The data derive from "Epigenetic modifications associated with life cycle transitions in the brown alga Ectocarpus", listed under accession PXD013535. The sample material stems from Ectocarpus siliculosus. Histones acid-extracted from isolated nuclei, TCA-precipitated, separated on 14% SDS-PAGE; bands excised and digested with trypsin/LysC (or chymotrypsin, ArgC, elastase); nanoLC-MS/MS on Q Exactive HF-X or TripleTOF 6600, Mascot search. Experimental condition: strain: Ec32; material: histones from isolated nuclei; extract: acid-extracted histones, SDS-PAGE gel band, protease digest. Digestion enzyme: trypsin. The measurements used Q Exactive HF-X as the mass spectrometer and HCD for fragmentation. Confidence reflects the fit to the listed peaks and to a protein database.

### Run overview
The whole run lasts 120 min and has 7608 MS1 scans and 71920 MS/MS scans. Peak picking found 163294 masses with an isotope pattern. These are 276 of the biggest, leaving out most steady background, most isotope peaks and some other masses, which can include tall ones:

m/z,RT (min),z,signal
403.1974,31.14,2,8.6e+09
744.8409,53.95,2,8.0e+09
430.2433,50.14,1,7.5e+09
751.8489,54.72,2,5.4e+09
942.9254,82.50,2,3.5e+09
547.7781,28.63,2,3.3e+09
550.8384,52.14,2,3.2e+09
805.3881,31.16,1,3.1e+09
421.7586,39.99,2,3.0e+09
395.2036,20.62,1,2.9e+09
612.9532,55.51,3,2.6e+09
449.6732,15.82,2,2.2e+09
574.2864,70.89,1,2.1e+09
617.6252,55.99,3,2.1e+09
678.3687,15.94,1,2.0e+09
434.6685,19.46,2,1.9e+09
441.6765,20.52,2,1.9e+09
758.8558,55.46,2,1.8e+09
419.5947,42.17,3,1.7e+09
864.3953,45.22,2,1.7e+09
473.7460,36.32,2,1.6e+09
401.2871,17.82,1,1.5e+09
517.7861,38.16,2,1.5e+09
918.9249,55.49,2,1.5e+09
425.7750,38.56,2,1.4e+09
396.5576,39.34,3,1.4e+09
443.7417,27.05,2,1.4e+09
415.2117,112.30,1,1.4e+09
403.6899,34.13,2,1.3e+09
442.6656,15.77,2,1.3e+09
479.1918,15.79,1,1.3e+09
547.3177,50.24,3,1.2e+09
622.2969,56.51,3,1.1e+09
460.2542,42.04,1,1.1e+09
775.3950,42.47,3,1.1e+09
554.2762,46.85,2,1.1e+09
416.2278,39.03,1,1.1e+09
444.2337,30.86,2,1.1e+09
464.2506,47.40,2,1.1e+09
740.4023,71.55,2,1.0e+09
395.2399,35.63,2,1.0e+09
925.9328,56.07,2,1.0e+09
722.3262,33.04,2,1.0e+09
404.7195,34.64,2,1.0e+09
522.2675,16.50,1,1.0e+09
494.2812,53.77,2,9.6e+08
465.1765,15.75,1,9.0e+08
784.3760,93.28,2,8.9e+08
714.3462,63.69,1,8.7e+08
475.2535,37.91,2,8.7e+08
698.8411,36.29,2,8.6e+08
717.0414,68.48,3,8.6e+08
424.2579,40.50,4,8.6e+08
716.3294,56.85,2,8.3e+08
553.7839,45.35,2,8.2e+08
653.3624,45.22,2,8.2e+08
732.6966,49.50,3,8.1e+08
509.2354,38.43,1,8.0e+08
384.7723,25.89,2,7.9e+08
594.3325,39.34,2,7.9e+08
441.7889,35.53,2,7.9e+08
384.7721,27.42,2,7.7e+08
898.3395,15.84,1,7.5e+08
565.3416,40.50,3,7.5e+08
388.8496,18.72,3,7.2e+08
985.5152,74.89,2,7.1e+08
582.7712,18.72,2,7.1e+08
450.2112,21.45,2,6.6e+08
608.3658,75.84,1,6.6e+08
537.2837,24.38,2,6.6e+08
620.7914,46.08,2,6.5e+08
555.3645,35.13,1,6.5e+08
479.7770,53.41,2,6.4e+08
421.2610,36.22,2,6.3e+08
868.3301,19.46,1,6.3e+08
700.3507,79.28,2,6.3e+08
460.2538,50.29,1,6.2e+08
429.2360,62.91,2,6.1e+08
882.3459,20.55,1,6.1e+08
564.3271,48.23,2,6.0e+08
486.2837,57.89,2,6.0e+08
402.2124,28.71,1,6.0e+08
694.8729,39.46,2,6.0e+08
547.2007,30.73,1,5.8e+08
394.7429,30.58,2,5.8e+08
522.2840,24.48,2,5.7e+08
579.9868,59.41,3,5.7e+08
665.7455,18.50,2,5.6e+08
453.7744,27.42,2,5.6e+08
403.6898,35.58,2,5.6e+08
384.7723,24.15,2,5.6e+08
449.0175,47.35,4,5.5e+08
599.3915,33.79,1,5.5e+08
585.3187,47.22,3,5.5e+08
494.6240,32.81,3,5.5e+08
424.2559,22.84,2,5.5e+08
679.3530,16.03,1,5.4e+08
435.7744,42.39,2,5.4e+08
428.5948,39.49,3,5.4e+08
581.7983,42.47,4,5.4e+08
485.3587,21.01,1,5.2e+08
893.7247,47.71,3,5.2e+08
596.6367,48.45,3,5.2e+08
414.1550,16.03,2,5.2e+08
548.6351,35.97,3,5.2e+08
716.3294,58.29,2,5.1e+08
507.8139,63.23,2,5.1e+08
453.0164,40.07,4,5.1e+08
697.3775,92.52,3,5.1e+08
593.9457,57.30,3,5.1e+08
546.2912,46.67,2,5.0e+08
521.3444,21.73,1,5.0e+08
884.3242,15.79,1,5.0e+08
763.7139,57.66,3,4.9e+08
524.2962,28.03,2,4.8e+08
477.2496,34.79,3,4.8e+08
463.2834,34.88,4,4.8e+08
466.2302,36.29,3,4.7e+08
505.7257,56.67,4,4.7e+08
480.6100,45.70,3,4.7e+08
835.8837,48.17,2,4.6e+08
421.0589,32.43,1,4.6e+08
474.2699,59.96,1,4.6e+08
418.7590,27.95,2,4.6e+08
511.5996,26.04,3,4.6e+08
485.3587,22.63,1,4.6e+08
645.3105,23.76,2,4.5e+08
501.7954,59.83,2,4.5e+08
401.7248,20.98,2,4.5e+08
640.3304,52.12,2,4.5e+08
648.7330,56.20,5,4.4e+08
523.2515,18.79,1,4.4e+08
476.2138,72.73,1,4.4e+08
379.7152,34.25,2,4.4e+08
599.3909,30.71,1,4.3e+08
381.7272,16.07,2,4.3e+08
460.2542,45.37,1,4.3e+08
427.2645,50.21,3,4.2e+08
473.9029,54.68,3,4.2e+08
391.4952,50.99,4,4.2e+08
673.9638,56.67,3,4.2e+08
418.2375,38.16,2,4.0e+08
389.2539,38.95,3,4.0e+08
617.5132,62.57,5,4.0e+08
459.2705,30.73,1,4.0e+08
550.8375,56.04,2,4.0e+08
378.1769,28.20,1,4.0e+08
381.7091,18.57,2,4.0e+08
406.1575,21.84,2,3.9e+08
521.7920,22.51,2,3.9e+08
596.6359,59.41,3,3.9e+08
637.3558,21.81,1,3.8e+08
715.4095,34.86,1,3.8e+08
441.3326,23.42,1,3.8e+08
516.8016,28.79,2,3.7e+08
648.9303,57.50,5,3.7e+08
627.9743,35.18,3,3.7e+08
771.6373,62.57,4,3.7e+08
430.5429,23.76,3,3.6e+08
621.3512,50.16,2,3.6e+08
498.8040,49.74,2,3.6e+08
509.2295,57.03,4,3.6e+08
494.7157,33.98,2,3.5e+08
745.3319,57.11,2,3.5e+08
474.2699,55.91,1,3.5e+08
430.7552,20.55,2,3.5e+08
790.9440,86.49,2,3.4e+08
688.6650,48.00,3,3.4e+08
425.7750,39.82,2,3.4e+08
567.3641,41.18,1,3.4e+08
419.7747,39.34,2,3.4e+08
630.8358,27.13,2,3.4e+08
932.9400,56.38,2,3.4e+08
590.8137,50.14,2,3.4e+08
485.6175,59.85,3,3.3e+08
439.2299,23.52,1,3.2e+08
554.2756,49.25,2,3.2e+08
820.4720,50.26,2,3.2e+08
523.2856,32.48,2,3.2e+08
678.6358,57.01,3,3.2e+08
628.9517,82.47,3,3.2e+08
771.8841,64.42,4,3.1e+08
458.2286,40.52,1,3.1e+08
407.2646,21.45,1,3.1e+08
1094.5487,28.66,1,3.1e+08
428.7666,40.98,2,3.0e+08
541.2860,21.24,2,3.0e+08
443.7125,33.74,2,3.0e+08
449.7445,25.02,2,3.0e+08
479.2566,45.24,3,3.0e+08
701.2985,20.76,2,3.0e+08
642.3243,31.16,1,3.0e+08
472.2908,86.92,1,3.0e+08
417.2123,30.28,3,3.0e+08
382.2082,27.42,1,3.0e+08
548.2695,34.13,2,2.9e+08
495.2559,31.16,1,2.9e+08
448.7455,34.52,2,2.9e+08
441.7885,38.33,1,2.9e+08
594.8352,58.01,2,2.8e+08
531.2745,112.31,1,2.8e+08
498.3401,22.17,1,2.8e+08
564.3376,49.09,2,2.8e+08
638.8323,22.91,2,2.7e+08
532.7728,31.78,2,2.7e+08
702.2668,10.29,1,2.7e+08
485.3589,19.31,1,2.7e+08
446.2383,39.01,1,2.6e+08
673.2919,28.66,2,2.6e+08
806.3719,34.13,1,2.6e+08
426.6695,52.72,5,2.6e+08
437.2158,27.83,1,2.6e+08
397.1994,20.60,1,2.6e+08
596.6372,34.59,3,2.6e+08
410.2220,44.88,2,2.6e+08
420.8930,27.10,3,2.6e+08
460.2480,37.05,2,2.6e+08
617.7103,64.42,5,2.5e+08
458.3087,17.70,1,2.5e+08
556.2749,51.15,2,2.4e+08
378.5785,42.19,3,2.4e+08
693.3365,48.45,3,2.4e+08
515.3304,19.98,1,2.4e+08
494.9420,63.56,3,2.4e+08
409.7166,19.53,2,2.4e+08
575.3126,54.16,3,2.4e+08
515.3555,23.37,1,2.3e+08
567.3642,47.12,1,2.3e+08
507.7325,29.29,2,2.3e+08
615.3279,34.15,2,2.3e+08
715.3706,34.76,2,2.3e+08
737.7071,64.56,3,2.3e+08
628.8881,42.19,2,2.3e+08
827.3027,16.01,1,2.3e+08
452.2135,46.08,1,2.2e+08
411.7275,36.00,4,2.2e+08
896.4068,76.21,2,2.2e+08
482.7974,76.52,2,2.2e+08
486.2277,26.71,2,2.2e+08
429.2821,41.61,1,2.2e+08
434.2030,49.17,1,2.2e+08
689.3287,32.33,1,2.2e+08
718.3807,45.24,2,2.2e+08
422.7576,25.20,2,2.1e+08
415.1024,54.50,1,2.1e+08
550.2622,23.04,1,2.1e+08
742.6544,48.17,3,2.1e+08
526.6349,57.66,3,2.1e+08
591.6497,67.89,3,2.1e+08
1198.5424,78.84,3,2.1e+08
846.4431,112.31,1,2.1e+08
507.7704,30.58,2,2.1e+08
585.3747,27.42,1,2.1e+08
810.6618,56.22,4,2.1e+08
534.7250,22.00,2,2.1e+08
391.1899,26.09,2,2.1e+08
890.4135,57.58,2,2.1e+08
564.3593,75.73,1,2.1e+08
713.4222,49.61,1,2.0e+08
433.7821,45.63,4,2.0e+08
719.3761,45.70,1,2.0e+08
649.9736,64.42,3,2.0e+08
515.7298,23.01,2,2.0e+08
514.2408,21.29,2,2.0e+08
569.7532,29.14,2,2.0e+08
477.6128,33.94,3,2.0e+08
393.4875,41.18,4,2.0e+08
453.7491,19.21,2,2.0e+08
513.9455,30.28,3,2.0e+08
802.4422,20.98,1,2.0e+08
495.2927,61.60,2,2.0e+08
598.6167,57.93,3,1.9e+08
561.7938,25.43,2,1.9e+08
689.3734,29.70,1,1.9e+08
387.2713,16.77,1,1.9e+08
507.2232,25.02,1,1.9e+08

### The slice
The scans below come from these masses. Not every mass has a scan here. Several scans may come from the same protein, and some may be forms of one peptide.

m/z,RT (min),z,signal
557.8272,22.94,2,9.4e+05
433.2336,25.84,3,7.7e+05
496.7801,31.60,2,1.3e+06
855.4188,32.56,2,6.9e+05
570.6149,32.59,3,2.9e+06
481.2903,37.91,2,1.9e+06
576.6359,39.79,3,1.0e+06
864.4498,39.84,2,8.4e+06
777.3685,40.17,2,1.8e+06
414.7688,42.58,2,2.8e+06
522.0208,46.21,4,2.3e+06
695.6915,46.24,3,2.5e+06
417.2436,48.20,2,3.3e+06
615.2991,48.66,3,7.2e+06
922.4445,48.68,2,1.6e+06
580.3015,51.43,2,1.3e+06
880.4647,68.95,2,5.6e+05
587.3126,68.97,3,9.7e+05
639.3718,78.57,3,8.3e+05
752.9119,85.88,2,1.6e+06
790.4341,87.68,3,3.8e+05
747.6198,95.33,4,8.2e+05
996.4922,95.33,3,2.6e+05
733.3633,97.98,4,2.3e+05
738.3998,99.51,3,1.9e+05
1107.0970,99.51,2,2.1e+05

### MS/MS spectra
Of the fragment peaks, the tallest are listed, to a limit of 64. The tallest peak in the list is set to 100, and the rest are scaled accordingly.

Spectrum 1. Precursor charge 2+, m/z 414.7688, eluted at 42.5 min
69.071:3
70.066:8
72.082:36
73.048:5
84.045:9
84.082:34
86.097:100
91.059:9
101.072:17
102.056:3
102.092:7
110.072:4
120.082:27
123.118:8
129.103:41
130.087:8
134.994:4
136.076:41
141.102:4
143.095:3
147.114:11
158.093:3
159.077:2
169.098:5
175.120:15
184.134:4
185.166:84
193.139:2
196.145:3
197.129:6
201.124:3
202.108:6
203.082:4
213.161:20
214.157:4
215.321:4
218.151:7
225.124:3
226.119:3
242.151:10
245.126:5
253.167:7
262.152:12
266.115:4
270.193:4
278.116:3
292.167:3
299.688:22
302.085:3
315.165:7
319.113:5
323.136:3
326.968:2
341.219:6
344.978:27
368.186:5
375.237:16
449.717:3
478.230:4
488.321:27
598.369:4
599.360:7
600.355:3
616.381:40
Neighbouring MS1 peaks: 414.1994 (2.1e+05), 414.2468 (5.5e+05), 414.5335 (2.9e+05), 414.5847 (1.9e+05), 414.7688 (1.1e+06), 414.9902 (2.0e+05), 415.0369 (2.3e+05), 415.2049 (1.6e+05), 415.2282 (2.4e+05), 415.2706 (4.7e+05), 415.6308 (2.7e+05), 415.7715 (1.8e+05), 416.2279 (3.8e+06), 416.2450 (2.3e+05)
Candidates, best first:
1) VIQIISR | good, 95%
From: ATP-dependent Clp protease ATP-binding subunit clpA homolog (clpC, D1J7B8)
Identified fragments: 72.082 = immonium V, 84.045 = immonium Q-NH3, 86.097 = immonium L/I, 101.072 = immonium Q, 158.093 = y1-NH3, 175.120 = y1, 185.166 = a2, 201.124 = IS internal, 213.161 = b2, 214.157 = IQ-CO internal, 242.151 = IQ internal, 245.126 = y2-NH3, 262.152 = y2, 299.688 = y5-H2O 2+, 341.219 = b3, 375.237 = y3, 488.321 = y4, 598.369 = y5-H2O, 616.381 = y5

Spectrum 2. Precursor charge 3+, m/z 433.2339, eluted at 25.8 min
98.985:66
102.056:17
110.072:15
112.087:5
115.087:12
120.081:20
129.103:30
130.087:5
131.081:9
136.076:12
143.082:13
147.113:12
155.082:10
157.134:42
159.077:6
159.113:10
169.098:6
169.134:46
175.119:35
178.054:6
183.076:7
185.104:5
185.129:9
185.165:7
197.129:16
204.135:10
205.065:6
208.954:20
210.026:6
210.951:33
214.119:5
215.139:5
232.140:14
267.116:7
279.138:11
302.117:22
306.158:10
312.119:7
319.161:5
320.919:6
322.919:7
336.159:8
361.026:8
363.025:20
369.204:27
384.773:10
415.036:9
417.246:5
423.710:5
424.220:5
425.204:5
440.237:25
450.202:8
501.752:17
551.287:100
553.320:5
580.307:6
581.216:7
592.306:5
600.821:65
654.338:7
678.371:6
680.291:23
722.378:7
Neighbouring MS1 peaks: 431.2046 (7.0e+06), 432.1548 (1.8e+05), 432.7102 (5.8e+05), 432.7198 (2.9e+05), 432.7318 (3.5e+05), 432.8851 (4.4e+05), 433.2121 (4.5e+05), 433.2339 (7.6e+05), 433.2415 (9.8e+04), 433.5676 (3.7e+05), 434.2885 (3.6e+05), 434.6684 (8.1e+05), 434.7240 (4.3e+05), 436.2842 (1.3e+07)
Candidates, best first:
1) PVVGRENEIER | firm, 99%
From: ATP-dependent Clp protease ATP-binding subunit clpA homolog (clpC, D1J7B8)
Identified fragments: 102.056 = immonium E, 112.087 = immonium R-NH3, 169.134 = a2, 175.119 = y1, 197.129 = b2, 417.246 = y3, 501.752 = y8 2+, 551.287 = y9 2+, 592.306 = y10-NH3 2+, 600.821 = y10 2+

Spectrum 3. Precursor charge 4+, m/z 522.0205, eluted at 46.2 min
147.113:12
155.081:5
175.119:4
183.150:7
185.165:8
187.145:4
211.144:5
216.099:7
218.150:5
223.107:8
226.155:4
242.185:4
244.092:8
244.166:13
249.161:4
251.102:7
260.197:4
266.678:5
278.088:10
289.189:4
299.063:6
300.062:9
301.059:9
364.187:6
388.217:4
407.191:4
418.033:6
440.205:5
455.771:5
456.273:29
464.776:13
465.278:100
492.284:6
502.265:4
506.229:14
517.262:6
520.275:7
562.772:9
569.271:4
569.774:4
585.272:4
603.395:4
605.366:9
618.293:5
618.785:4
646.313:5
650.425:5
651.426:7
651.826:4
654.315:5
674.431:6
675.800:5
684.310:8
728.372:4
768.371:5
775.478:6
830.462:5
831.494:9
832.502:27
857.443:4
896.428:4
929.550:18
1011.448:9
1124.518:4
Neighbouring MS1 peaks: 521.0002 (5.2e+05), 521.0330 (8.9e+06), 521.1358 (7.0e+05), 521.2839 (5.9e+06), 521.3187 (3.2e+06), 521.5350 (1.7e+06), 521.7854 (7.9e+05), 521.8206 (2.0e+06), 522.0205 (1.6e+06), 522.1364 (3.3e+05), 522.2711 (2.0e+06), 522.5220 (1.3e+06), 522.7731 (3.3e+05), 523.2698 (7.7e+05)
Candidates, best first:
1) IKSYILNELDQNHEGSPK | firm, 99%
From: ATP-dependent Clp protease ATP-binding subunit clpA homolog (clpC, D1J7B8)
Identified fragments: 147.113 = y1, 226.155 = y2-H2O, 242.185 = b2, 244.166 = y2, 364.187 = SYI internal, 388.217 = y4, 440.205 = y8-NH3 2+, 492.284 = b4, 506.229 = y9 2+, 517.262 = y5, 562.772 = y10 2+, 605.366 = b5, 618.293 = y11-H2O 2+, 618.785 = y11-NH3 2+, 654.315 = y6, 675.800 = y12-NH3 2+, 684.310 = y12 2+, 768.371 = y7, 832.502 = b7, 896.428 = y8, 1011.448 = y9, 1124.518 = y10

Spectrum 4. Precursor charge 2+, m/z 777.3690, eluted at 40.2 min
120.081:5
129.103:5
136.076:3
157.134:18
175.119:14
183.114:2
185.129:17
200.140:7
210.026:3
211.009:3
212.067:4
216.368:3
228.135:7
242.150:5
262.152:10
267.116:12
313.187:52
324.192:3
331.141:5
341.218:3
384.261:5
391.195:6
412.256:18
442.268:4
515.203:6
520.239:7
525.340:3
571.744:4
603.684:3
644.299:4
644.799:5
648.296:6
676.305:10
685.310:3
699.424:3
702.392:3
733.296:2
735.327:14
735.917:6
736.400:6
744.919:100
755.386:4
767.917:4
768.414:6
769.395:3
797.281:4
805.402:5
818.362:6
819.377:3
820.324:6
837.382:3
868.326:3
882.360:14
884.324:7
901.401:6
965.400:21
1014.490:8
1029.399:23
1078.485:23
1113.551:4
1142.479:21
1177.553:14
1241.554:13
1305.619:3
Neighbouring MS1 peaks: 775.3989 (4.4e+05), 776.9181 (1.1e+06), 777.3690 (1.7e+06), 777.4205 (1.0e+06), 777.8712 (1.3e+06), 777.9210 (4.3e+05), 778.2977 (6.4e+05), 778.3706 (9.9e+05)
Candidates, best first:
1) ALQVIM[Oxidation]M[Oxidation]SQEESR | firm, 99%
From: ATP-dependent Clp protease ATP-binding subunit clpA homolog (clpC, D1J7B8)
Identified fragments: 157.134 = a2, 175.119 = y1, 185.129 = b2, 200.140 = QV-CO internal, 228.135 = QV internal, 242.150 = LQ internal, 262.152 = y2, 313.187 = b3, 341.218 = LQV internal, 384.261 = a4, 391.195 = y3, 412.256 = b4, 515.203 = y8 2+, 520.239 = y4, 525.340 = b5, 571.744 = y9 2+, 648.296 = y5, 676.305 = y11-H2O 2+, 685.310 = y11 2+, 735.327 = y6, 818.362 = y7-CH4SO, 882.360 = y7, 965.400 = y8-CH4SO, 1029.399 = y8, 1078.485 = y9-CH4SO, 1142.479 = y9, 1177.553 = y10-CH4SO, 1241.554 = y10, 1305.619 = y11-CH4SO

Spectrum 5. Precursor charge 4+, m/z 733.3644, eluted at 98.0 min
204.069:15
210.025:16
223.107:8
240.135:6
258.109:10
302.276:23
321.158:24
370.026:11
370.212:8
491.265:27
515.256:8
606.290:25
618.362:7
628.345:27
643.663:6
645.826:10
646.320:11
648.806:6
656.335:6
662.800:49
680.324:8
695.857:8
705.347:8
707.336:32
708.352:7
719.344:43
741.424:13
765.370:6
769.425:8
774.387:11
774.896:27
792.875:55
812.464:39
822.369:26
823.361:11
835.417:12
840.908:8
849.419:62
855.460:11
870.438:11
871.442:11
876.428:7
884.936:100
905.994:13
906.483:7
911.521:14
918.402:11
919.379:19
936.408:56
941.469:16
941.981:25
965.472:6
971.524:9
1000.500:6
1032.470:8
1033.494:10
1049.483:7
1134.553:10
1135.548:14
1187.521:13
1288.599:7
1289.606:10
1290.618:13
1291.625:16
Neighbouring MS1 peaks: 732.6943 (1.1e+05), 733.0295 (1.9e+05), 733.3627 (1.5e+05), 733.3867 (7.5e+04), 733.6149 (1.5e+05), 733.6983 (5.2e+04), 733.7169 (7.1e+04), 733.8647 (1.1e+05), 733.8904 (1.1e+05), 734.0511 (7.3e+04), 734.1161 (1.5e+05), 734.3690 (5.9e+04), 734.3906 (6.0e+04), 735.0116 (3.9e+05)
Candidates, best first:
1) DLNHSYINTEHIFLALLNDTDGICAK | firm, 99%
From: ATP-dependent Clp protease ATP-binding subunit clpA homolog (clpC, D1J7B8)
Identified fragments: 321.158 = y3, 491.265 = y5, 606.290 = y6, 662.800 = b11 2+, 707.336 = y7, 719.344 = b12 2+, 792.875 = b13 2+, 822.369 = y8, 840.908 = b14-NH3 2+, 849.419 = b14 2+, 876.428 = b15-NH3 2+, 884.936 = b15 2+, 918.402 = y9-H2O, 919.379 = y9-NH3, 936.408 = y9, 941.469 = b16 2+, 1032.470 = y10-NH3, 1049.483 = y10, 1187.521 = b10

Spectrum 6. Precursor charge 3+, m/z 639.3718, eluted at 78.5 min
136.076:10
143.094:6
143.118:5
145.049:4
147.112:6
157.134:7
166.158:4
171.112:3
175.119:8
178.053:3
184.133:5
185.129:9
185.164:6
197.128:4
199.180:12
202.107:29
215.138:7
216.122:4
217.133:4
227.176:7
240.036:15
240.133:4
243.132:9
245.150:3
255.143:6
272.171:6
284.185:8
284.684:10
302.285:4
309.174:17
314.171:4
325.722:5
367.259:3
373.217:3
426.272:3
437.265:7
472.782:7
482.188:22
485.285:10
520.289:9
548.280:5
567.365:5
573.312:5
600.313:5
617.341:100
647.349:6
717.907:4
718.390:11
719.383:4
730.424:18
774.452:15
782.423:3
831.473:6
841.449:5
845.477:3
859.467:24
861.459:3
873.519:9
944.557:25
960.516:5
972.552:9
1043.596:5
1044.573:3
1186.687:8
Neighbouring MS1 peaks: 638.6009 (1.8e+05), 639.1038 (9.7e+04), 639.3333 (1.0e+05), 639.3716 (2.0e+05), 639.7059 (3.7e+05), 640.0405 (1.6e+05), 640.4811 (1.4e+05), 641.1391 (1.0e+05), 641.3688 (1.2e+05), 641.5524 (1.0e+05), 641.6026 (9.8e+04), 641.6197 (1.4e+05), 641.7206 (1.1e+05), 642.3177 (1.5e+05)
Candidates, best first:
1) LIGKGTGFVAIEIPFTPR | firm, 99%
From: ATP-dependent Clp protease ATP-binding subunit clpA homolog (clpC, D1J7B8)
Identified fragments: 143.118 = IG-CO internal, 157.134 = AI-CO internal, 171.112 = IG internal, 175.119 = y1, 185.129 = AI internal, 199.180 = a2, 215.138 = IE-CO internal, 227.176 = b2, 243.132 = IE internal, 255.143 = y2-NH3, 272.171 = y2, 309.174 = y5 2+, 314.171 = AIE internal, 373.217 = y3, 437.265 = b9 2+, 472.782 = b10 2+, 520.289 = y4, 600.313 = y5-NH3, 617.341 = y5, 730.424 = y6, 774.452 = b8, 841.449 = y7-H2O, 845.477 = y16 2+, 859.467 = y7, 873.519 = b9, 944.557 = b10, 972.552 = y8, 1043.596 = y9, 1186.687 = b12

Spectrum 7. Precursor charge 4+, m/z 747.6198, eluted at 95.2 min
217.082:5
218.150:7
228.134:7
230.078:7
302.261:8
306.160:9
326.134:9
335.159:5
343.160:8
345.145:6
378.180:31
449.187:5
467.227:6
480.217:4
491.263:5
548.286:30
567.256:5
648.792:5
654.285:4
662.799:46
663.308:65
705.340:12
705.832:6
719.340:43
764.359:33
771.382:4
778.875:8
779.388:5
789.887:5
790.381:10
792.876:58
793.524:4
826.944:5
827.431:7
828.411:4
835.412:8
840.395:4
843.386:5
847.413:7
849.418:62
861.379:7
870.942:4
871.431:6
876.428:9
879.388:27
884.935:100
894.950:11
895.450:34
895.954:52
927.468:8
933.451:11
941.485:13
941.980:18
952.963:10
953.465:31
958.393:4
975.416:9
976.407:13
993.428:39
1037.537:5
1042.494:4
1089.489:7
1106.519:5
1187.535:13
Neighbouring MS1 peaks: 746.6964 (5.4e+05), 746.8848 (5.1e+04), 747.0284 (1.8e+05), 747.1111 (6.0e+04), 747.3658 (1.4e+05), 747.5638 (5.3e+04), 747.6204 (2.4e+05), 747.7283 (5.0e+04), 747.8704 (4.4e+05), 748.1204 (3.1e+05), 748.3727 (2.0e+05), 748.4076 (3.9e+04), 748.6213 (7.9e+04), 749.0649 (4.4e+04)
Relative to scan 5, the neutral mass is about 57.02 Da heavier. Recurring here: scan 5's b10, b11 2+, b12 2+, b13 2+, b14 2+, b15 2+ and b16 2+. Shifted by that mass: that scan's y3 to 378.180, y5 to 548.286, y6 to 663.308, y7 to 764.359, y8 to 879.388.
Candidates, best first:
1) DLNHSYINTEHIFLALLNDTDGIC[Carbamidomethyl]AK | firm, 99%
From: ATP-dependent Clp protease ATP-binding subunit clpA homolog (clpC, D1J7B8)
Identified fragments: 217.082 = DT internal, 218.150 = y2, 228.134 = LN internal, 230.078 = ND internal, 326.134 = b3-NH3, 343.160 = b3, 378.180 = y3, 480.217 = b4, 491.263 = y4, 548.286 = y5, 567.256 = b5, 654.285 = b11-NH3 2+, 662.799 = b11 2+, 663.308 = y6, 719.340 = b12 2+, 764.359 = y7, 792.876 = b13 2+, 849.418 = b14 2+, 861.379 = y8-H2O, 876.428 = b15-NH3 2+, 879.388 = y8, 884.935 = b15 2+, 941.485 = b16 2+, 941.980 = b16 2+ 13C, 975.416 = y9-H2O, 976.407 = y9-NH3, 993.428 = y9, 1089.489 = y10-NH3, 1106.519 = y10, 1187.535 = b10

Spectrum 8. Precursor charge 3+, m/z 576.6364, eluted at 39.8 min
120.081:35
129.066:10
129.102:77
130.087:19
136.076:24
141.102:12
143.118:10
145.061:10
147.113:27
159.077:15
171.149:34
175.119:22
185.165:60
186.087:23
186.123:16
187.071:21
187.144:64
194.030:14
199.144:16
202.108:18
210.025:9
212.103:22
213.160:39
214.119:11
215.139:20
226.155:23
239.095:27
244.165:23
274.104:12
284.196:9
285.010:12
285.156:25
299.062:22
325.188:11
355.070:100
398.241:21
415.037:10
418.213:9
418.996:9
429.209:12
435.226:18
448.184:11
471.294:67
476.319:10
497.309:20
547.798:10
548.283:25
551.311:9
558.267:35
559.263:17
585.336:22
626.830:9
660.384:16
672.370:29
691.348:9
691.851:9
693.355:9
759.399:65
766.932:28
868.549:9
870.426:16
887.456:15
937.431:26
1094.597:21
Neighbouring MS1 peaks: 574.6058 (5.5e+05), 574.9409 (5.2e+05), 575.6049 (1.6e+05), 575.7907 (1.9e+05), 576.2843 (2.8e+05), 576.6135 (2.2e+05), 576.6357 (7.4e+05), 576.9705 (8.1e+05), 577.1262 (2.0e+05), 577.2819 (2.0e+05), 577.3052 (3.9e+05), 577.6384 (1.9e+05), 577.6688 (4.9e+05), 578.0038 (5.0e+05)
Candidates, best first:
1) VLANVASGEQSSNPNIK | firm, 99%
From: ATP-dependent Clp protease ATP-binding subunit clpA homolog (clpC, D1J7B8)
Identified fragments: 129.102 = y1-H2O, 130.087 = y1-NH3, 147.113 = y1, 185.165 = a2, 213.160 = b2, 274.104 = SGE internal, 284.196 = b3, 285.156 = ANV internal, 325.188 = PNI internal, 398.241 = b4, 435.226 = y8-H2O 2+, 471.294 = y4, 497.309 = b5, 585.336 = y5, 672.370 = y6, 759.399 = y7, 870.426 = y8-NH3, 887.456 = y8

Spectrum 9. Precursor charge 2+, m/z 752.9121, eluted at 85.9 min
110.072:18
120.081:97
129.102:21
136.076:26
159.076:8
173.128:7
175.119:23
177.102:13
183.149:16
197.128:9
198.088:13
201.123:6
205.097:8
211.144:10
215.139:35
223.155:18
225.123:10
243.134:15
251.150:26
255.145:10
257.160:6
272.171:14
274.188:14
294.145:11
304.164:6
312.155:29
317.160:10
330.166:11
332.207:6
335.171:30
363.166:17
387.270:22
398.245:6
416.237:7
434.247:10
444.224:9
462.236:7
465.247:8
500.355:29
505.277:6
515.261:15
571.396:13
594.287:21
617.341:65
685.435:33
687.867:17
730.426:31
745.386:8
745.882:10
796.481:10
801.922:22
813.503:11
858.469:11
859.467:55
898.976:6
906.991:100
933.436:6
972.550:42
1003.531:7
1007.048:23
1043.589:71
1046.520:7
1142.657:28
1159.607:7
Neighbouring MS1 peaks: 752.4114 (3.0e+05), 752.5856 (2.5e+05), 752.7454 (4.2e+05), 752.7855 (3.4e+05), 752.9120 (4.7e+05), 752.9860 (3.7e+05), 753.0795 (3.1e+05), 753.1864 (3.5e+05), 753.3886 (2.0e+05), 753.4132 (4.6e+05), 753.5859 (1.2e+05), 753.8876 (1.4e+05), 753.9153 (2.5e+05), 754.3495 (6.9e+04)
Relative to scan 6, the neutral mass is about 411.28 Da lighter. Recurring here: that scan's y1, y2, y5, y6, y7, y8 and y9. Shifted by that mass: scan 6's b8 to 363.166 (b4 here), b9 to 462.236 (b5 here).
Candidates, best first:
1) GTGFVAIEIPFTPR | firm, 99%
From: ATP-dependent Clp protease ATP-binding subunit clpA homolog (clpC, D1J7B8)
Identified fragments: 120.081 = immonium F, 159.076 = b2, 175.119 = y1, 198.088 = b3-H2O, 255.145 = y2-NH3, 272.171 = y2, 304.164 = GFV internal, 335.171 = a4, 363.166 = b4, 444.224 = b5-H2O, 462.236 = b5, 515.261 = b6-H2O, 617.341 = y5, 730.426 = y6, 859.467 = y7, 972.550 = y8, 1043.589 = y9, 1142.657 = y10

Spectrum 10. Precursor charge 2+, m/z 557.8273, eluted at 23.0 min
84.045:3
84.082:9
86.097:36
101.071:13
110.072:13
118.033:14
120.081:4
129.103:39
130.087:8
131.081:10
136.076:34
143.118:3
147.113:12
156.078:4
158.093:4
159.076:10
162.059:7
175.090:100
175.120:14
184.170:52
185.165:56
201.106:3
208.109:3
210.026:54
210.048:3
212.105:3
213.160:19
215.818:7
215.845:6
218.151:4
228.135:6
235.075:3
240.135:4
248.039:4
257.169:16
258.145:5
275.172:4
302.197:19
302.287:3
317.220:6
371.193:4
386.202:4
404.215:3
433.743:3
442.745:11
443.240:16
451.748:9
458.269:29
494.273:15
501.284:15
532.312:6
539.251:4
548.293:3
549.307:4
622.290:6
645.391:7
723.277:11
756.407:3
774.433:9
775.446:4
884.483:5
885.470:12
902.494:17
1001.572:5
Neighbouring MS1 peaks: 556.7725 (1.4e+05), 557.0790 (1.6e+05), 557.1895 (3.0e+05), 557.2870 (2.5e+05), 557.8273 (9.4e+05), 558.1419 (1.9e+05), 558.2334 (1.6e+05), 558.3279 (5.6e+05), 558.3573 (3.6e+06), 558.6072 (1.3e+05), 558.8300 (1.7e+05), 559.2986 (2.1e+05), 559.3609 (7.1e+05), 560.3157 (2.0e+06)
Candidates, best first:
1) IVQELKEQK | firm, 99%
From: ATP-dependent Clp protease ATP-binding subunit clpA homolog (clpC, D1J7B8)
Identified fragments: 84.045 = immonium E-H2O, 84.082 = immonium K-NH3, 86.097 = immonium L/I, 101.071 = immonium Q, 129.103 = y1-H2O, 130.087 = y1-NH3, 147.113 = y1, 185.165 = a2, 213.160 = b2, 258.145 = y2-NH3, 275.172 = y2, 371.193 = QEL internal, 386.202 = y3-H2O, 404.215 = y3, 442.745 = y7-H2O 2+, 443.240 = y7-NH3 2+, 451.748 = y7 2+, 501.284 = y8 2+, 532.312 = y4, 549.307 = parent-NH3 2+, 645.391 = y5, 774.433 = y6, 884.483 = y7-H2O, 885.470 = y7-NH3, 902.494 = y7, 1001.572 = y8

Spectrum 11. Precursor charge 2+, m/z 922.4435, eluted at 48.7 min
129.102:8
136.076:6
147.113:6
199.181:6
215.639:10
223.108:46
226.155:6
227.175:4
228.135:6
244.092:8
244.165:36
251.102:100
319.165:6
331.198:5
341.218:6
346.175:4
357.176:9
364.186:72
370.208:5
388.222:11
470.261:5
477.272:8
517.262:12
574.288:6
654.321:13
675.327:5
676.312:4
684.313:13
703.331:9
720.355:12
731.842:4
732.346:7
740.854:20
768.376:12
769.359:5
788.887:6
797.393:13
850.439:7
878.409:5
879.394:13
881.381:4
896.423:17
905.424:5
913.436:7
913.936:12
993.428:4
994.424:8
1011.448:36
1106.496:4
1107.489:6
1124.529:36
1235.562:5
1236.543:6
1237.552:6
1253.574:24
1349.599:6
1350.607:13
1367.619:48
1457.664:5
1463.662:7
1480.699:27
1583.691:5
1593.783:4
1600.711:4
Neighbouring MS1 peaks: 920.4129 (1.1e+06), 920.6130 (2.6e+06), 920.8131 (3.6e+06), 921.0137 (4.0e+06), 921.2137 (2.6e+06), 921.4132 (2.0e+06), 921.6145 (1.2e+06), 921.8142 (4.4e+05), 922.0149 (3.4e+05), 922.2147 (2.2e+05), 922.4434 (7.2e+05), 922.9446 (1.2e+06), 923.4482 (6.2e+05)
Against scan 3, the neutral mass is about 241.18 Da lighter. Recurring here: that scan's y2, y4, y5, y6, y8, y9, y10 and y12 2+. Shifted by that mass: that scan's b4 to 251.102 (b2 here), b5 to 364.186 (b3 here).
Candidates, best first:
1) SYILNELDQNHEGSPK | firm, 99%
From: ATP-dependent Clp protease ATP-binding subunit clpA homolog (clpC, D1J7B8)
Identified fragments: 129.102 = y1-H2O, 136.076 = immonium Y, 147.113 = y1, 199.181 = IL-CO internal, 223.108 = a2, 226.155 = y2-H2O, 227.175 = IL internal, 228.135 = LN internal, 244.092 = NE internal, 244.165 = y2, 251.102 = b2, 331.198 = y3, 341.218 = ILN internal, 346.175 = b3-H2O, 357.176 = LNE internal, 364.186 = b3, 370.208 = y4-H2O, 388.222 = y4, 470.261 = ILNE internal, 477.272 = b4, 517.262 = y5, 574.288 = b5-NH3, 654.321 = y6, 684.313 = y12 2+, 703.331 = b6-NH3, 720.355 = b6, 731.842 = y13-H2O 2+, 732.346 = y13-NH3 2+, 740.854 = y13 2+, 788.887 = y14-NH3 2+, 797.393 = y14 2+, 878.409 = y8-H2O, 879.394 = y8-NH3, 896.423 = y8, 913.436 = parent-H2O 2+, 913.936 = parent-NH3 2+, 994.424 = y9-NH3, 1011.448 = y9, 1124.529 = y10, 1235.562 = y11-H2O, 1236.543 = y11-NH3, 1237.552 = y11-NH3 13C, 1253.574 = y11, 1349.599 = y12-H2O, 1367.619 = y12, 1463.662 = y13-NH3, 1480.699 = y13, 1583.691 = b14-NH3, 1593.783 = y14, 1600.711 = b14

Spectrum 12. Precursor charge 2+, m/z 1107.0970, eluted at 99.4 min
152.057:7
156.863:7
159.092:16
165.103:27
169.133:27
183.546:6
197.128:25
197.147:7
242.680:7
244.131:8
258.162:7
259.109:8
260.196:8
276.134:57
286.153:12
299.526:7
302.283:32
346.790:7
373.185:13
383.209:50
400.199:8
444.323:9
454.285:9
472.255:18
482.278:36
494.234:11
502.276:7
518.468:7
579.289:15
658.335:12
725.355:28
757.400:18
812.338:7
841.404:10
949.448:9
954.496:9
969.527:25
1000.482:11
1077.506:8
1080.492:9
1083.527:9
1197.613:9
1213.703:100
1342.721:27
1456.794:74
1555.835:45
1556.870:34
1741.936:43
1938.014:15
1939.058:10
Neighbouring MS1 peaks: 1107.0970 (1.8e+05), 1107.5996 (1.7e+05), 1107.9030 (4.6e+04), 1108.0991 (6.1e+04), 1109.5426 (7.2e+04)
Candidates, best first:
1) FQPVWVNEPSIEETIAILK | firm, 99%
From: ATP-dependent Clp protease ATP-binding subunit clpA homolog (clpC, D1J7B8)
Identified fragments: 159.092 = immonium W, 169.133 = PV-CO internal, 197.128 = PV internal, 258.162 = VW-CO internal, 259.109 = b2-NH3, 260.196 = y2, 276.134 = b2, 286.153 = VW internal, 373.185 = b3, 383.209 = PVW internal, 400.199 = WVN internal, 444.323 = y4, 472.255 = b4, 482.278 = PVWV internal, 658.335 = b5, 757.400 = b6, 969.527 = y17 2+, 1000.482 = b8, 1213.703 = y11, 1342.721 = y12, 1456.794 = y13, 1555.835 = y14, 1741.936 = y15

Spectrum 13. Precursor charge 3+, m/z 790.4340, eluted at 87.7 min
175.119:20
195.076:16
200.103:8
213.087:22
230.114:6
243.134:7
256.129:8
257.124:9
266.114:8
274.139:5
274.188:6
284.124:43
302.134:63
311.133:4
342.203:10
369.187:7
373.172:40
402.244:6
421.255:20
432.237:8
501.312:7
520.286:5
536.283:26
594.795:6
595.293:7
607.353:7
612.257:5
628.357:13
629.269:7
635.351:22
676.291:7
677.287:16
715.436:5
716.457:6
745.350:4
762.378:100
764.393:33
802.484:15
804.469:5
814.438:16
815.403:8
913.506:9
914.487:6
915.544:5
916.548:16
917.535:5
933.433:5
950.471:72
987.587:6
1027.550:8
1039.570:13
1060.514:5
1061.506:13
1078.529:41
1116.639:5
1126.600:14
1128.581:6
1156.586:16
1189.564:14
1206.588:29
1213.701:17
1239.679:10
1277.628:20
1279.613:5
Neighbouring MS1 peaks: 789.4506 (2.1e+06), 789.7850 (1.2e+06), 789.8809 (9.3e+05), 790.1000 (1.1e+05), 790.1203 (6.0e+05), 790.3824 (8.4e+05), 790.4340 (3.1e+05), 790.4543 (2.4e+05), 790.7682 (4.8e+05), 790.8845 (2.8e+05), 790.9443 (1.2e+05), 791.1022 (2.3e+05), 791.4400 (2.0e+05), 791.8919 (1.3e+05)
Against scan 12, the neutral mass is about 156.10 Da heavier. Recurring here: scan 12's y11. Shifted by that mass: that scan's b2 to 432.237 (b3 here), b4 to 628.357 (b5 here), b5 to 814.438 (b6 here), b6 to 913.506 (b7 here), b8 to 1156.586 (b9 here).
Candidates, best first:
1) RFQPVWVNEPSIEETIAILK | good, 90%
From: ATP-dependent Clp protease ATP-binding subunit clpA homolog (clpC, D1J7B8)
Identified fragments: 432.237 = b3, 607.353 = y11 2+, 628.357 = b5, 814.438 = b6, 913.506 = b7, 916.548 = y8, 1027.550 = b8, 1116.639 = y10, 1156.586 = b9, 1213.701 = y11

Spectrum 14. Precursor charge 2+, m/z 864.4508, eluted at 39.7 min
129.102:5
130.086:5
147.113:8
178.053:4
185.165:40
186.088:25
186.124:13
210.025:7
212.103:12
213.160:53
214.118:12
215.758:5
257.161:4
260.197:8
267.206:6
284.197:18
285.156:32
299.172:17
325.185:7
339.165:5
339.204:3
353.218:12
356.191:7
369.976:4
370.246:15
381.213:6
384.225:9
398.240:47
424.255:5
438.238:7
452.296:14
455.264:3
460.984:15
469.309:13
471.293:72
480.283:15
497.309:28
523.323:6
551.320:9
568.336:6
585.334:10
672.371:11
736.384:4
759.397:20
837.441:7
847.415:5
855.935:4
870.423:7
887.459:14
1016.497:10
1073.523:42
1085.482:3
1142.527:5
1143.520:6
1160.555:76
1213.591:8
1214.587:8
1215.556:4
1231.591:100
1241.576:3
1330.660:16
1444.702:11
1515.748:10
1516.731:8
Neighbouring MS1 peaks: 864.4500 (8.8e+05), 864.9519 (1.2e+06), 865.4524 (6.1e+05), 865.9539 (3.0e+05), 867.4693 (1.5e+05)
Same neutral mass as scan 8, at another charge and at about the same time. The peaks in common include scan 8's b4, b5, y1, y4, y5, y6, y7 and y8.
Candidates, best first:
1) VLANVASGEQSSNPNIK | firm, 99%
From: ATP-dependent Clp protease ATP-binding subunit clpA homolog (clpC, D1J7B8)
Identified fragments: 129.102 = y1-H2O, 130.086 = y1-NH3, 147.113 = y1, 185.165 = a2, 186.088 = AN internal, 186.124 = NV-CO internal, 212.103 = NP internal, 213.160 = b2, 214.118 = NV internal, 260.197 = y2, 284.197 = b3, 285.156 = ANV internal, 299.172 = LAN internal, 325.185 = PNI internal, 356.191 = ANVA internal, 370.246 = a4, 381.213 = b4-NH3, 398.240 = b4, 471.293 = y4, 480.283 = b5-NH3, 497.309 = b5, 551.320 = b6-NH3, 585.334 = y5, 672.371 = y6, 759.397 = y7, 855.935 = parent-NH3 2+, 887.459 = y8, 1016.497 = y9, 1073.523 = y10, 1143.520 = y11-NH3, 1160.555 = y11, 1213.591 = y12-H2O, 1214.587 = y12-H2O 13C, 1231.591 = y12, 1330.660 = y13, 1444.702 = y14, 1515.748 = y15

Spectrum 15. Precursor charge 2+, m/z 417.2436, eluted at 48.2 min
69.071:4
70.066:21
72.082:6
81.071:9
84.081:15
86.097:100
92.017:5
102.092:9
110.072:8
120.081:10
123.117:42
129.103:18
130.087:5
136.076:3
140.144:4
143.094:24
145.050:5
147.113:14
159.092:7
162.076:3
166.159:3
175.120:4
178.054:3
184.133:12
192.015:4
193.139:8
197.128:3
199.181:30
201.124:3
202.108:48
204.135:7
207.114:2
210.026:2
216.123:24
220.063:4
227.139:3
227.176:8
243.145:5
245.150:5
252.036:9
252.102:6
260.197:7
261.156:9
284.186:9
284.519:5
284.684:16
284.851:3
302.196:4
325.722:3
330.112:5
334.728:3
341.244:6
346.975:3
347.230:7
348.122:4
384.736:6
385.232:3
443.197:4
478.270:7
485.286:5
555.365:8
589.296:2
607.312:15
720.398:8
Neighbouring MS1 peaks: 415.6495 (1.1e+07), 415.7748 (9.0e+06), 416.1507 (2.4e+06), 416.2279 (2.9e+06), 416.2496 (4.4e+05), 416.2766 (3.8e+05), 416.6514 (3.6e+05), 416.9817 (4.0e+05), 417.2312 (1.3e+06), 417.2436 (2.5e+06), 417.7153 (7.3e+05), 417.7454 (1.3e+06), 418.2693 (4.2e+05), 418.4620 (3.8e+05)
Candidates, best first:
1) ILEMSIK | firm, 99%
From: ATP-dependent Clp protease ATP-binding subunit clpA homolog (clpC, D1J7B8)
Identified fragments: 84.081 = immonium K-NH3, 86.097 = immonium L/I, 129.103 = y1-H2O, 130.087 = y1-NH3, 147.113 = y1, 199.181 = a2, 227.176 = b2, 260.197 = y2, 330.112 = EMS-H2O internal, 347.230 = y3, 348.122 = EMS internal, 478.270 = y4, 607.312 = y5, 720.398 = y6

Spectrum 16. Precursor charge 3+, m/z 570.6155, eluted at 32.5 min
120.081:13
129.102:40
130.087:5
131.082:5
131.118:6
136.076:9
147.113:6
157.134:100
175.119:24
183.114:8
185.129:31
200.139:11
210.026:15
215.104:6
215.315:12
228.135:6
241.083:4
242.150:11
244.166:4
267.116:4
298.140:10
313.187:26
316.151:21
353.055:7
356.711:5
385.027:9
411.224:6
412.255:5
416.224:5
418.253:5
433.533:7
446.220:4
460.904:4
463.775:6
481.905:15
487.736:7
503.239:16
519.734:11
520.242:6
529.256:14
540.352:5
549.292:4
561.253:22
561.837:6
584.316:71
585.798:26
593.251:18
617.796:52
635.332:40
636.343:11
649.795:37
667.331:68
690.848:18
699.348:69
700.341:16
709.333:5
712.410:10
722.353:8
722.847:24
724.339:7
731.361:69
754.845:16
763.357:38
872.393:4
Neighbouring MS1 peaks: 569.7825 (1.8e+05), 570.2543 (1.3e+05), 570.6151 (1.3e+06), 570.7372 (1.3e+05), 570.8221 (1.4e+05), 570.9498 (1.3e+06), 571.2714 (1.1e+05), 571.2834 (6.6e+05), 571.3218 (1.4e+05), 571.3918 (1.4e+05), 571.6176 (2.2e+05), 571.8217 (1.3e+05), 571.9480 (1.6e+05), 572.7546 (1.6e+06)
Relative to scan 4, this peptide measures about 156.10 Da heavier. Recurring here: that scan's b2, b3, b4 and y1. Moved by the same mass, divided by the ion's charge: scan 4's y2 to 418.253 (y3 here), y8 2+ to 593.251 (y9 2+ here), y9 2+ to 649.795 (y10 2+ here), y11 2+ to 763.357 (y12 2+ here).
Candidates, best first:
1) ALQVIM[Oxidation]M[Oxidation]SQEESRR | firm, 99%
From: ATP-dependent Clp protease ATP-binding subunit clpA homolog (clpC, D1J7B8)
Identified fragments: 157.134 = a2, 175.119 = y1, 185.129 = b2, 313.187 = b3, 412.255 = b4, 418.253 = y3, 446.220 = y7 2+, 487.736 = y8-CH4SO 2+, 519.734 = y8 2+, 561.253 = y9-CH4SO 2+, 593.251 = y9 2+, 617.796 = y10-CH4SO 2+, 649.795 = y10 2+, 731.361 = y12-CH4SO 2+, 754.845 = y12-NH3 2+, 763.357 = y12 2+

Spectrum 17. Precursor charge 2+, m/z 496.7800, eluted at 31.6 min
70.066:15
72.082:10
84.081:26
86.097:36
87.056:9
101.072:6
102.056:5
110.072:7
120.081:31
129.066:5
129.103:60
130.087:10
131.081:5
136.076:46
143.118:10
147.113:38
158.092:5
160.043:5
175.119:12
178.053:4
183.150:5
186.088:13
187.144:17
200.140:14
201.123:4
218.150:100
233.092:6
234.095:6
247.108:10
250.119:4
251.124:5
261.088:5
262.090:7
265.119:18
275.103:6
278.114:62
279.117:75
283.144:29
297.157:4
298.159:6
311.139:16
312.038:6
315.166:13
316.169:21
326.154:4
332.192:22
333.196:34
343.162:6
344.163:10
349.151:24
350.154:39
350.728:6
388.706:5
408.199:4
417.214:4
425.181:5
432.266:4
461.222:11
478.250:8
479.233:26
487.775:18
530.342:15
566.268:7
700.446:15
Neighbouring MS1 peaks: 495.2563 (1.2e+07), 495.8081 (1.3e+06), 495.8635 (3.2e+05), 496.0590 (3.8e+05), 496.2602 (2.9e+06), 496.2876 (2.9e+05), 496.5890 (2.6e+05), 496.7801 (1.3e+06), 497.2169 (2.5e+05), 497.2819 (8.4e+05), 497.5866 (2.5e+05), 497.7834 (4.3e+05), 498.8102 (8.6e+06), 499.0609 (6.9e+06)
Candidates, best first:
1) EYGINIRK | fair, 70%
From: ATP-dependent Clp protease ATP-binding subunit clpA homolog (clpC, D1J7B8), if the peptide is right
Identified fragments: 84.081 = immonium K-NH3, 86.097 = immonium L/I, 87.056 = immonium N, 102.056 = a1, 129.103 = y1-H2O, 130.087 = y1-NH3, 136.076 = immonium Y, 147.113 = y1, 265.119 = a2, 275.103 = b2-H2O, 350.728 = y6 2+, 487.775 = parent-H2O 2+, 530.342 = y4, 700.446 = y6

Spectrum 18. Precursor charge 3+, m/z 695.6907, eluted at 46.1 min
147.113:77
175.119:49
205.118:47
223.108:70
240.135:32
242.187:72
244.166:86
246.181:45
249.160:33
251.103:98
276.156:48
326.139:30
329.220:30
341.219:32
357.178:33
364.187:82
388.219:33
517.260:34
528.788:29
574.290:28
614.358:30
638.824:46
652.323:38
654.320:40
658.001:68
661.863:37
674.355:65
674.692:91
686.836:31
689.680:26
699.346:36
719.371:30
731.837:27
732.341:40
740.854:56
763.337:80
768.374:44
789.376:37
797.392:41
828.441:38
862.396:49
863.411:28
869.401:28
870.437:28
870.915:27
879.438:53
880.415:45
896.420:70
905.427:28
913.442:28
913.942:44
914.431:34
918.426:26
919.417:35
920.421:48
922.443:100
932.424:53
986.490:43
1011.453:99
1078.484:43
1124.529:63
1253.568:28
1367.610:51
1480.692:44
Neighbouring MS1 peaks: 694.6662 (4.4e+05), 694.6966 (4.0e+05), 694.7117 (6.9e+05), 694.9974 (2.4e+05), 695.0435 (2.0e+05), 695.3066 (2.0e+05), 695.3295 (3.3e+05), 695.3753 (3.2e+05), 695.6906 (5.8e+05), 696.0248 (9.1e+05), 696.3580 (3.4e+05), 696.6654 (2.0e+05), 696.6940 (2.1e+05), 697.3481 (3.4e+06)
Same neutral mass as scan 3, in a different charge state and at about the same time. The peaks in common include scan 3's y2, y4, y5, y6, y7, y8, y9 and y10.
Candidates, best first:
1) IKSYILNELDQNHEGSPK | firm, 99%
From: ATP-dependent Clp protease ATP-binding subunit clpA homolog (clpC, D1J7B8)
Identified fragments: 147.113 = y1, 242.187 = b2, 244.166 = y2, 329.220 = b3, 341.219 = ILN internal, 357.178 = LNE internal, 364.187 = SYI internal, 388.219 = y4, 517.260 = y5, 654.320 = y6, 658.001 = y17 3+, 689.680 = parent-H2O 3+, 731.837 = y13-H2O 2+, 732.341 = y13-NH3 2+, 740.854 = y13 2+, 768.374 = y7, 797.392 = y14 2+, 896.420 = y8, 913.442 = y16-H2O 2+, 913.942 = y16-NH3 2+, 922.443 = y16 2+, 986.490 = y17 2+, 1011.453 = y9, 1124.529 = y10, 1253.568 = y11, 1367.610 = y12, 1480.692 = y13

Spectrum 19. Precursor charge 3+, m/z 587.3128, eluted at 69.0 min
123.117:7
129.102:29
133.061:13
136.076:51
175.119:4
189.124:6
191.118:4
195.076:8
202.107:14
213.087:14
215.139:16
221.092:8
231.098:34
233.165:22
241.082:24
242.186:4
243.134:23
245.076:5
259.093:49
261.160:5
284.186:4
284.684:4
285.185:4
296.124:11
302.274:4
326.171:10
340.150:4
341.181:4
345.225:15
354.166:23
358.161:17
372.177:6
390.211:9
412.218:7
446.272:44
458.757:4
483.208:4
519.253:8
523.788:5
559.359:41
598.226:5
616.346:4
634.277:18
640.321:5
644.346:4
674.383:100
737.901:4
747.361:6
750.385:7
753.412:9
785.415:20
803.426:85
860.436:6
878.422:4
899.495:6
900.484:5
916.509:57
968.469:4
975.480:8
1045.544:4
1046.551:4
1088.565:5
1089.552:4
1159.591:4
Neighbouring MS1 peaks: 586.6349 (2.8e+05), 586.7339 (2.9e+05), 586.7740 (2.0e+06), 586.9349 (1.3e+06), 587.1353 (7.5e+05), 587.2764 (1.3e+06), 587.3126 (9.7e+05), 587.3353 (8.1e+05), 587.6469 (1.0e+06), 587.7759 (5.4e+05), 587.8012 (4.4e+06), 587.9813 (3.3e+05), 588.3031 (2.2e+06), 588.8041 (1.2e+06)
Candidates, best first:
1) FLPDKAIDLIDEGSAR | good, 90%
From: ATP-dependent Clp protease ATP-binding subunit clpA homolog (clpC, D1J7B8)
Identified fragments: 175.119 = y1, 233.165 = a2, 261.160 = b2, 390.211 = y4, 519.253 = y5, 634.277 = y6, 644.346 = y12 2+, 747.361 = y7, 750.385 = y14 2+, 860.436 = y8, 900.484 = b8, 975.480 = y9, 1088.565 = y10, 1159.591 = y11
Probable second peptide in the scan: EELEDLTRGL [z=2] - 189.124 = y2, 259.093 = b2, 345.225 = y3, 372.177 = b3, 446.272 = y4, 559.359 = y5, 674.383 = y6, 803.426 = y7, 916.509 = y8

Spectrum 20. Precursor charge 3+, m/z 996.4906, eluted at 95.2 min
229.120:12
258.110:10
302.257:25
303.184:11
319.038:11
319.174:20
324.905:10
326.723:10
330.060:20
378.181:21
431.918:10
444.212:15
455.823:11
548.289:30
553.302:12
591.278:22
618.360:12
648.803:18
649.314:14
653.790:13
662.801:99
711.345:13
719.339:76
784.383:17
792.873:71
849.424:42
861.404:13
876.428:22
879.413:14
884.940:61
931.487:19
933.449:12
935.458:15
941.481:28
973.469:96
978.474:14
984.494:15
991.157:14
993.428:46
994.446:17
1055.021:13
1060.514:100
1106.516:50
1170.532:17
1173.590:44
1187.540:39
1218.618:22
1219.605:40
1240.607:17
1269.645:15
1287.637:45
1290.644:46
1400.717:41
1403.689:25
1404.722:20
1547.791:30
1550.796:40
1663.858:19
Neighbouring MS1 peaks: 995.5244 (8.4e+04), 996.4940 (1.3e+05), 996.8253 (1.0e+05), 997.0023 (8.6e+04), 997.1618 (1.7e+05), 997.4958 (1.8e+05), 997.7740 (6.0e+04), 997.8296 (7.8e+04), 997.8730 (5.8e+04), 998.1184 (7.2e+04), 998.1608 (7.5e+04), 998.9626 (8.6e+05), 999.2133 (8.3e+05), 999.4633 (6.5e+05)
The same neutral mass as scan 7, in a different charge state and at about the same time. Recurring here: that scan's b13 2+, b14 2+, b15 2+, b16 2+, y3, y5, y9 and y10.
Candidates, best first:
1) DLNHSYINTEHIFLALLNDTDGIC[Carbamidomethyl]AK | good, 90%
From: ATP-dependent Clp protease ATP-binding subunit clpA homolog (clpC, D1J7B8)
Identified fragments: 229.120 = b2, 378.181 = y3, 444.212 = LNDT internal, 548.289 = y5, 653.790 = b11-H2O 2+, 662.801 = b11 2+, 719.339 = b12 2+, 792.873 = b13 2+, 849.424 = b14 2+, 876.428 = b15-NH3 2+, 884.940 = b15 2+, 941.481 = b16 2+, 993.428 = y9, 1106.516 = y10, 1187.540 = b10, 1219.605 = y11, 1240.607 = b22-NH3 2+, 1290.644 = y12, 1550.796 = y14, 1663.858 = y15

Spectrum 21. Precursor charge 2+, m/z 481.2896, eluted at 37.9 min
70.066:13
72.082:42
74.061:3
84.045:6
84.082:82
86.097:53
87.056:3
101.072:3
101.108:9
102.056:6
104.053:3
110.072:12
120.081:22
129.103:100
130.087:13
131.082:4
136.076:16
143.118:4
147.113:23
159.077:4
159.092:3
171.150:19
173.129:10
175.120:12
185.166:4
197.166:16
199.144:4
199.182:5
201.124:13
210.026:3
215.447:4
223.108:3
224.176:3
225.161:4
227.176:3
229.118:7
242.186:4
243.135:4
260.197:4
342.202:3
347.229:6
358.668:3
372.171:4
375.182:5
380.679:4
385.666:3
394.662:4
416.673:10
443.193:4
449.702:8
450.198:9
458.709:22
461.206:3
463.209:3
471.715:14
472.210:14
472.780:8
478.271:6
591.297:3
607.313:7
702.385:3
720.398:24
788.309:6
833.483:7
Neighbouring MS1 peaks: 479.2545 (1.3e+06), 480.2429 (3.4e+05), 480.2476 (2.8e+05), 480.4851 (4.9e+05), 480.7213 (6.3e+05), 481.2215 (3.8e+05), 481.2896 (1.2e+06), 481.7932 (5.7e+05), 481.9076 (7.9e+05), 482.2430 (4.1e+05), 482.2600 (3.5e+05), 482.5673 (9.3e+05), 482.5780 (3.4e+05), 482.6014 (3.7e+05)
Against scan 15, the neutral mass is about 128.09 Da heavier. The peaks in common include that scan's y1, y2, y3, y4, y5 and y6.
Candidates, best first:
1) KILEMSIK | firm, 99%
From: ATP-dependent Clp protease ATP-binding subunit clpA homolog (clpC, D1J7B8)
Identified fragments: 84.045 = immonium E-H2O, 84.082 = immonium K-NH3, 86.097 = immonium L/I, 101.108 = a1, 102.056 = immonium E, 104.053 = immonium M, 129.103 = y1-H2O, 130.087 = y1-NH3, 147.113 = y1, 224.176 = b2-H2O, 225.161 = b2-NH3, 242.186 = b2, 260.197 = y2, 347.229 = y3, 461.206 = LEMS internal, 472.780 = parent-NH3 2+, 478.271 = y4, 607.313 = y5, 702.385 = b6, 720.398 = y6, 833.483 = y7

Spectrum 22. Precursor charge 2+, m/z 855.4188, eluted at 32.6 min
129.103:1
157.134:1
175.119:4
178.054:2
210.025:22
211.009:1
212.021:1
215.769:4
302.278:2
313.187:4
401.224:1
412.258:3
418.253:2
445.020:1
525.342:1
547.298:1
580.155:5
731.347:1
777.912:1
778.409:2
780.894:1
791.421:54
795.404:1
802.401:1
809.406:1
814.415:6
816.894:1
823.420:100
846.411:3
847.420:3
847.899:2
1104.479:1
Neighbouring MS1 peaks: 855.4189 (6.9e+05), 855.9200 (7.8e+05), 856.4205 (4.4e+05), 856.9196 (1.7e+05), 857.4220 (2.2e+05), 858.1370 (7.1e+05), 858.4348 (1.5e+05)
The same neutral mass as scan 16, at another charge and at about the same time. Shared peaks include scan 16's b3, b4, y1 and y3.
Candidates, best first:
1) ALQVIM[Oxidation]M[Oxidation]SQEESRR | good, 90%
From: ATP-dependent Clp protease ATP-binding subunit clpA homolog (clpC, D1J7B8)
Identified fragments: 157.134 = a2, 175.119 = y1, 313.187 = b3, 401.224 = y3-NH3, 412.258 = b4, 418.253 = y3, 525.342 = b5, 547.298 = y4, 823.420 = parent-CH4SO 2+, 846.411 = parent-H2O 2+

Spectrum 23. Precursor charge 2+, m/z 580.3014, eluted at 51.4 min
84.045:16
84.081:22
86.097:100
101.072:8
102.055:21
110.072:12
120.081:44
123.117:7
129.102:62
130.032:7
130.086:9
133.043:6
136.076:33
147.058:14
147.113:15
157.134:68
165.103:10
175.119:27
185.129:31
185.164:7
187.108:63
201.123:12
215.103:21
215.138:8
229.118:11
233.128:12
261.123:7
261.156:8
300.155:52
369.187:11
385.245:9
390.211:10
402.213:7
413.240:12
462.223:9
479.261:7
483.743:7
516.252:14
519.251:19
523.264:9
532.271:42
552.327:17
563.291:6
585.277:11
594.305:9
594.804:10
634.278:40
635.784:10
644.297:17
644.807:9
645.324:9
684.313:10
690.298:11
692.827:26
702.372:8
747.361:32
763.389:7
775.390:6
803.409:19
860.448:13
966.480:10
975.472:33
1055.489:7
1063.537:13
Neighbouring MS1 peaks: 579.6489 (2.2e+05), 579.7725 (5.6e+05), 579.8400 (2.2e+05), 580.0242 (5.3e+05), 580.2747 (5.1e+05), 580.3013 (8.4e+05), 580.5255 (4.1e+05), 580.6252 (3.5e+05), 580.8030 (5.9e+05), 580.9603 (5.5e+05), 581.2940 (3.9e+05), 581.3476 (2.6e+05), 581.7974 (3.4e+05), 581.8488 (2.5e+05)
Compared with scan 19, this peptide measures about 600.33 Da lighter. Recurring here: that scan's y1, y4, y5, y6, y7, y8 and y9. Moved by the same mass: that scan's b8 to 300.155 (b3 here).
Candidates, best first:
1) AIDLIDEGSAR | firm, 99%
From: ATP-dependent Clp protease ATP-binding subunit clpA homolog (clpC, D1J7B8)
Identified fragments: 84.045 = immonium E-H2O, 86.097 = immonium L/I, 102.055 = immonium E, 157.134 = a2, 175.119 = y1, 185.129 = b2, 300.155 = b3, 385.245 = a4, 390.211 = y4, 413.240 = b4, 519.251 = y5, 634.278 = y6, 747.361 = y7, 860.448 = y8, 975.472 = y9

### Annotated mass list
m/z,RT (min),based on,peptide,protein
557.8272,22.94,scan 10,IVQELKEQK,clpC
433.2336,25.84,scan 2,PVVGRENEIER,clpC
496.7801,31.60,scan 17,EYGINIRK (uncertain),"clpC, if the peptide is right"
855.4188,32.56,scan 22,ALQVIM[Oxidation]M[Oxidation]SQEESRR,clpC
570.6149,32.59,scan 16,ALQVIM[Oxidation]M[Oxidation]SQEESRR,clpC
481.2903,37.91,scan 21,KILEMSIK,clpC
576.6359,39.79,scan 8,VLANVASGEQSSNPNIK,clpC
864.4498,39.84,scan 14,VLANVASGEQSSNPNIK,clpC
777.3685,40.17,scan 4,ALQVIM[Oxidation]M[Oxidation]SQEESR,clpC
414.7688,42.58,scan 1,VIQIISR,clpC
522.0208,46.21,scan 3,IKSYILNELDQNHEGSPK,clpC
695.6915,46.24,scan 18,IKSYILNELDQNHEGSPK,clpC
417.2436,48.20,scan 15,ILEMSIK,clpC
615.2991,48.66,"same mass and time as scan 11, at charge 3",SYILNELDQNHEGSPK,clpC
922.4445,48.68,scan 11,SYILNELDQNHEGSPK,clpC
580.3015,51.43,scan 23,AIDLIDEGSAR,clpC
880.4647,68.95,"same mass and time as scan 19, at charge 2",FLPDKAIDLIDEGSAR,clpC
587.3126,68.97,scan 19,FLPDKAIDLIDEGSAR,clpC
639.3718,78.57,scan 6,LIGKGTGFVAIEIPFTPR,clpC
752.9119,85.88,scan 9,GTGFVAIEIPFTPR,clpC
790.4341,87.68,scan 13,RFQPVWVNEPSIEETIAILK,clpC
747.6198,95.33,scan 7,DLNHSYINTEHIFLALLNDTDGIC[Carbamidomethyl]AK,clpC
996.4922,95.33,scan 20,DLNHSYINTEHIFLALLNDTDGIC[Carbamidomethyl]AK,clpC
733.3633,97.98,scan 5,DLNHSYINTEHIFLALLNDTDGICAK,clpC
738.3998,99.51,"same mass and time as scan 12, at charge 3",FQPVWVNEPSIEETIAILK,clpC
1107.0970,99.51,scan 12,FQPVWVNEPSIEETIAILK,clpC

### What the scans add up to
- Scans 1, 2, 3, 4, 5, 6, 7, 8, 9, 10, 11, 12, 13, 14, 15, 16, 18, 19, 20, 21, 22 and 23: 17 peptides of ATP-dependent Clp protease ATP-binding subunit clpA homolog (clpC, D1J7B8). These scans cover residues 9-22, 66-83, 86-93, 97-122, 134-168, 207-224, 290-298, 359-378 and 412-427 of its 903 residues. Scan 17 may belong here too.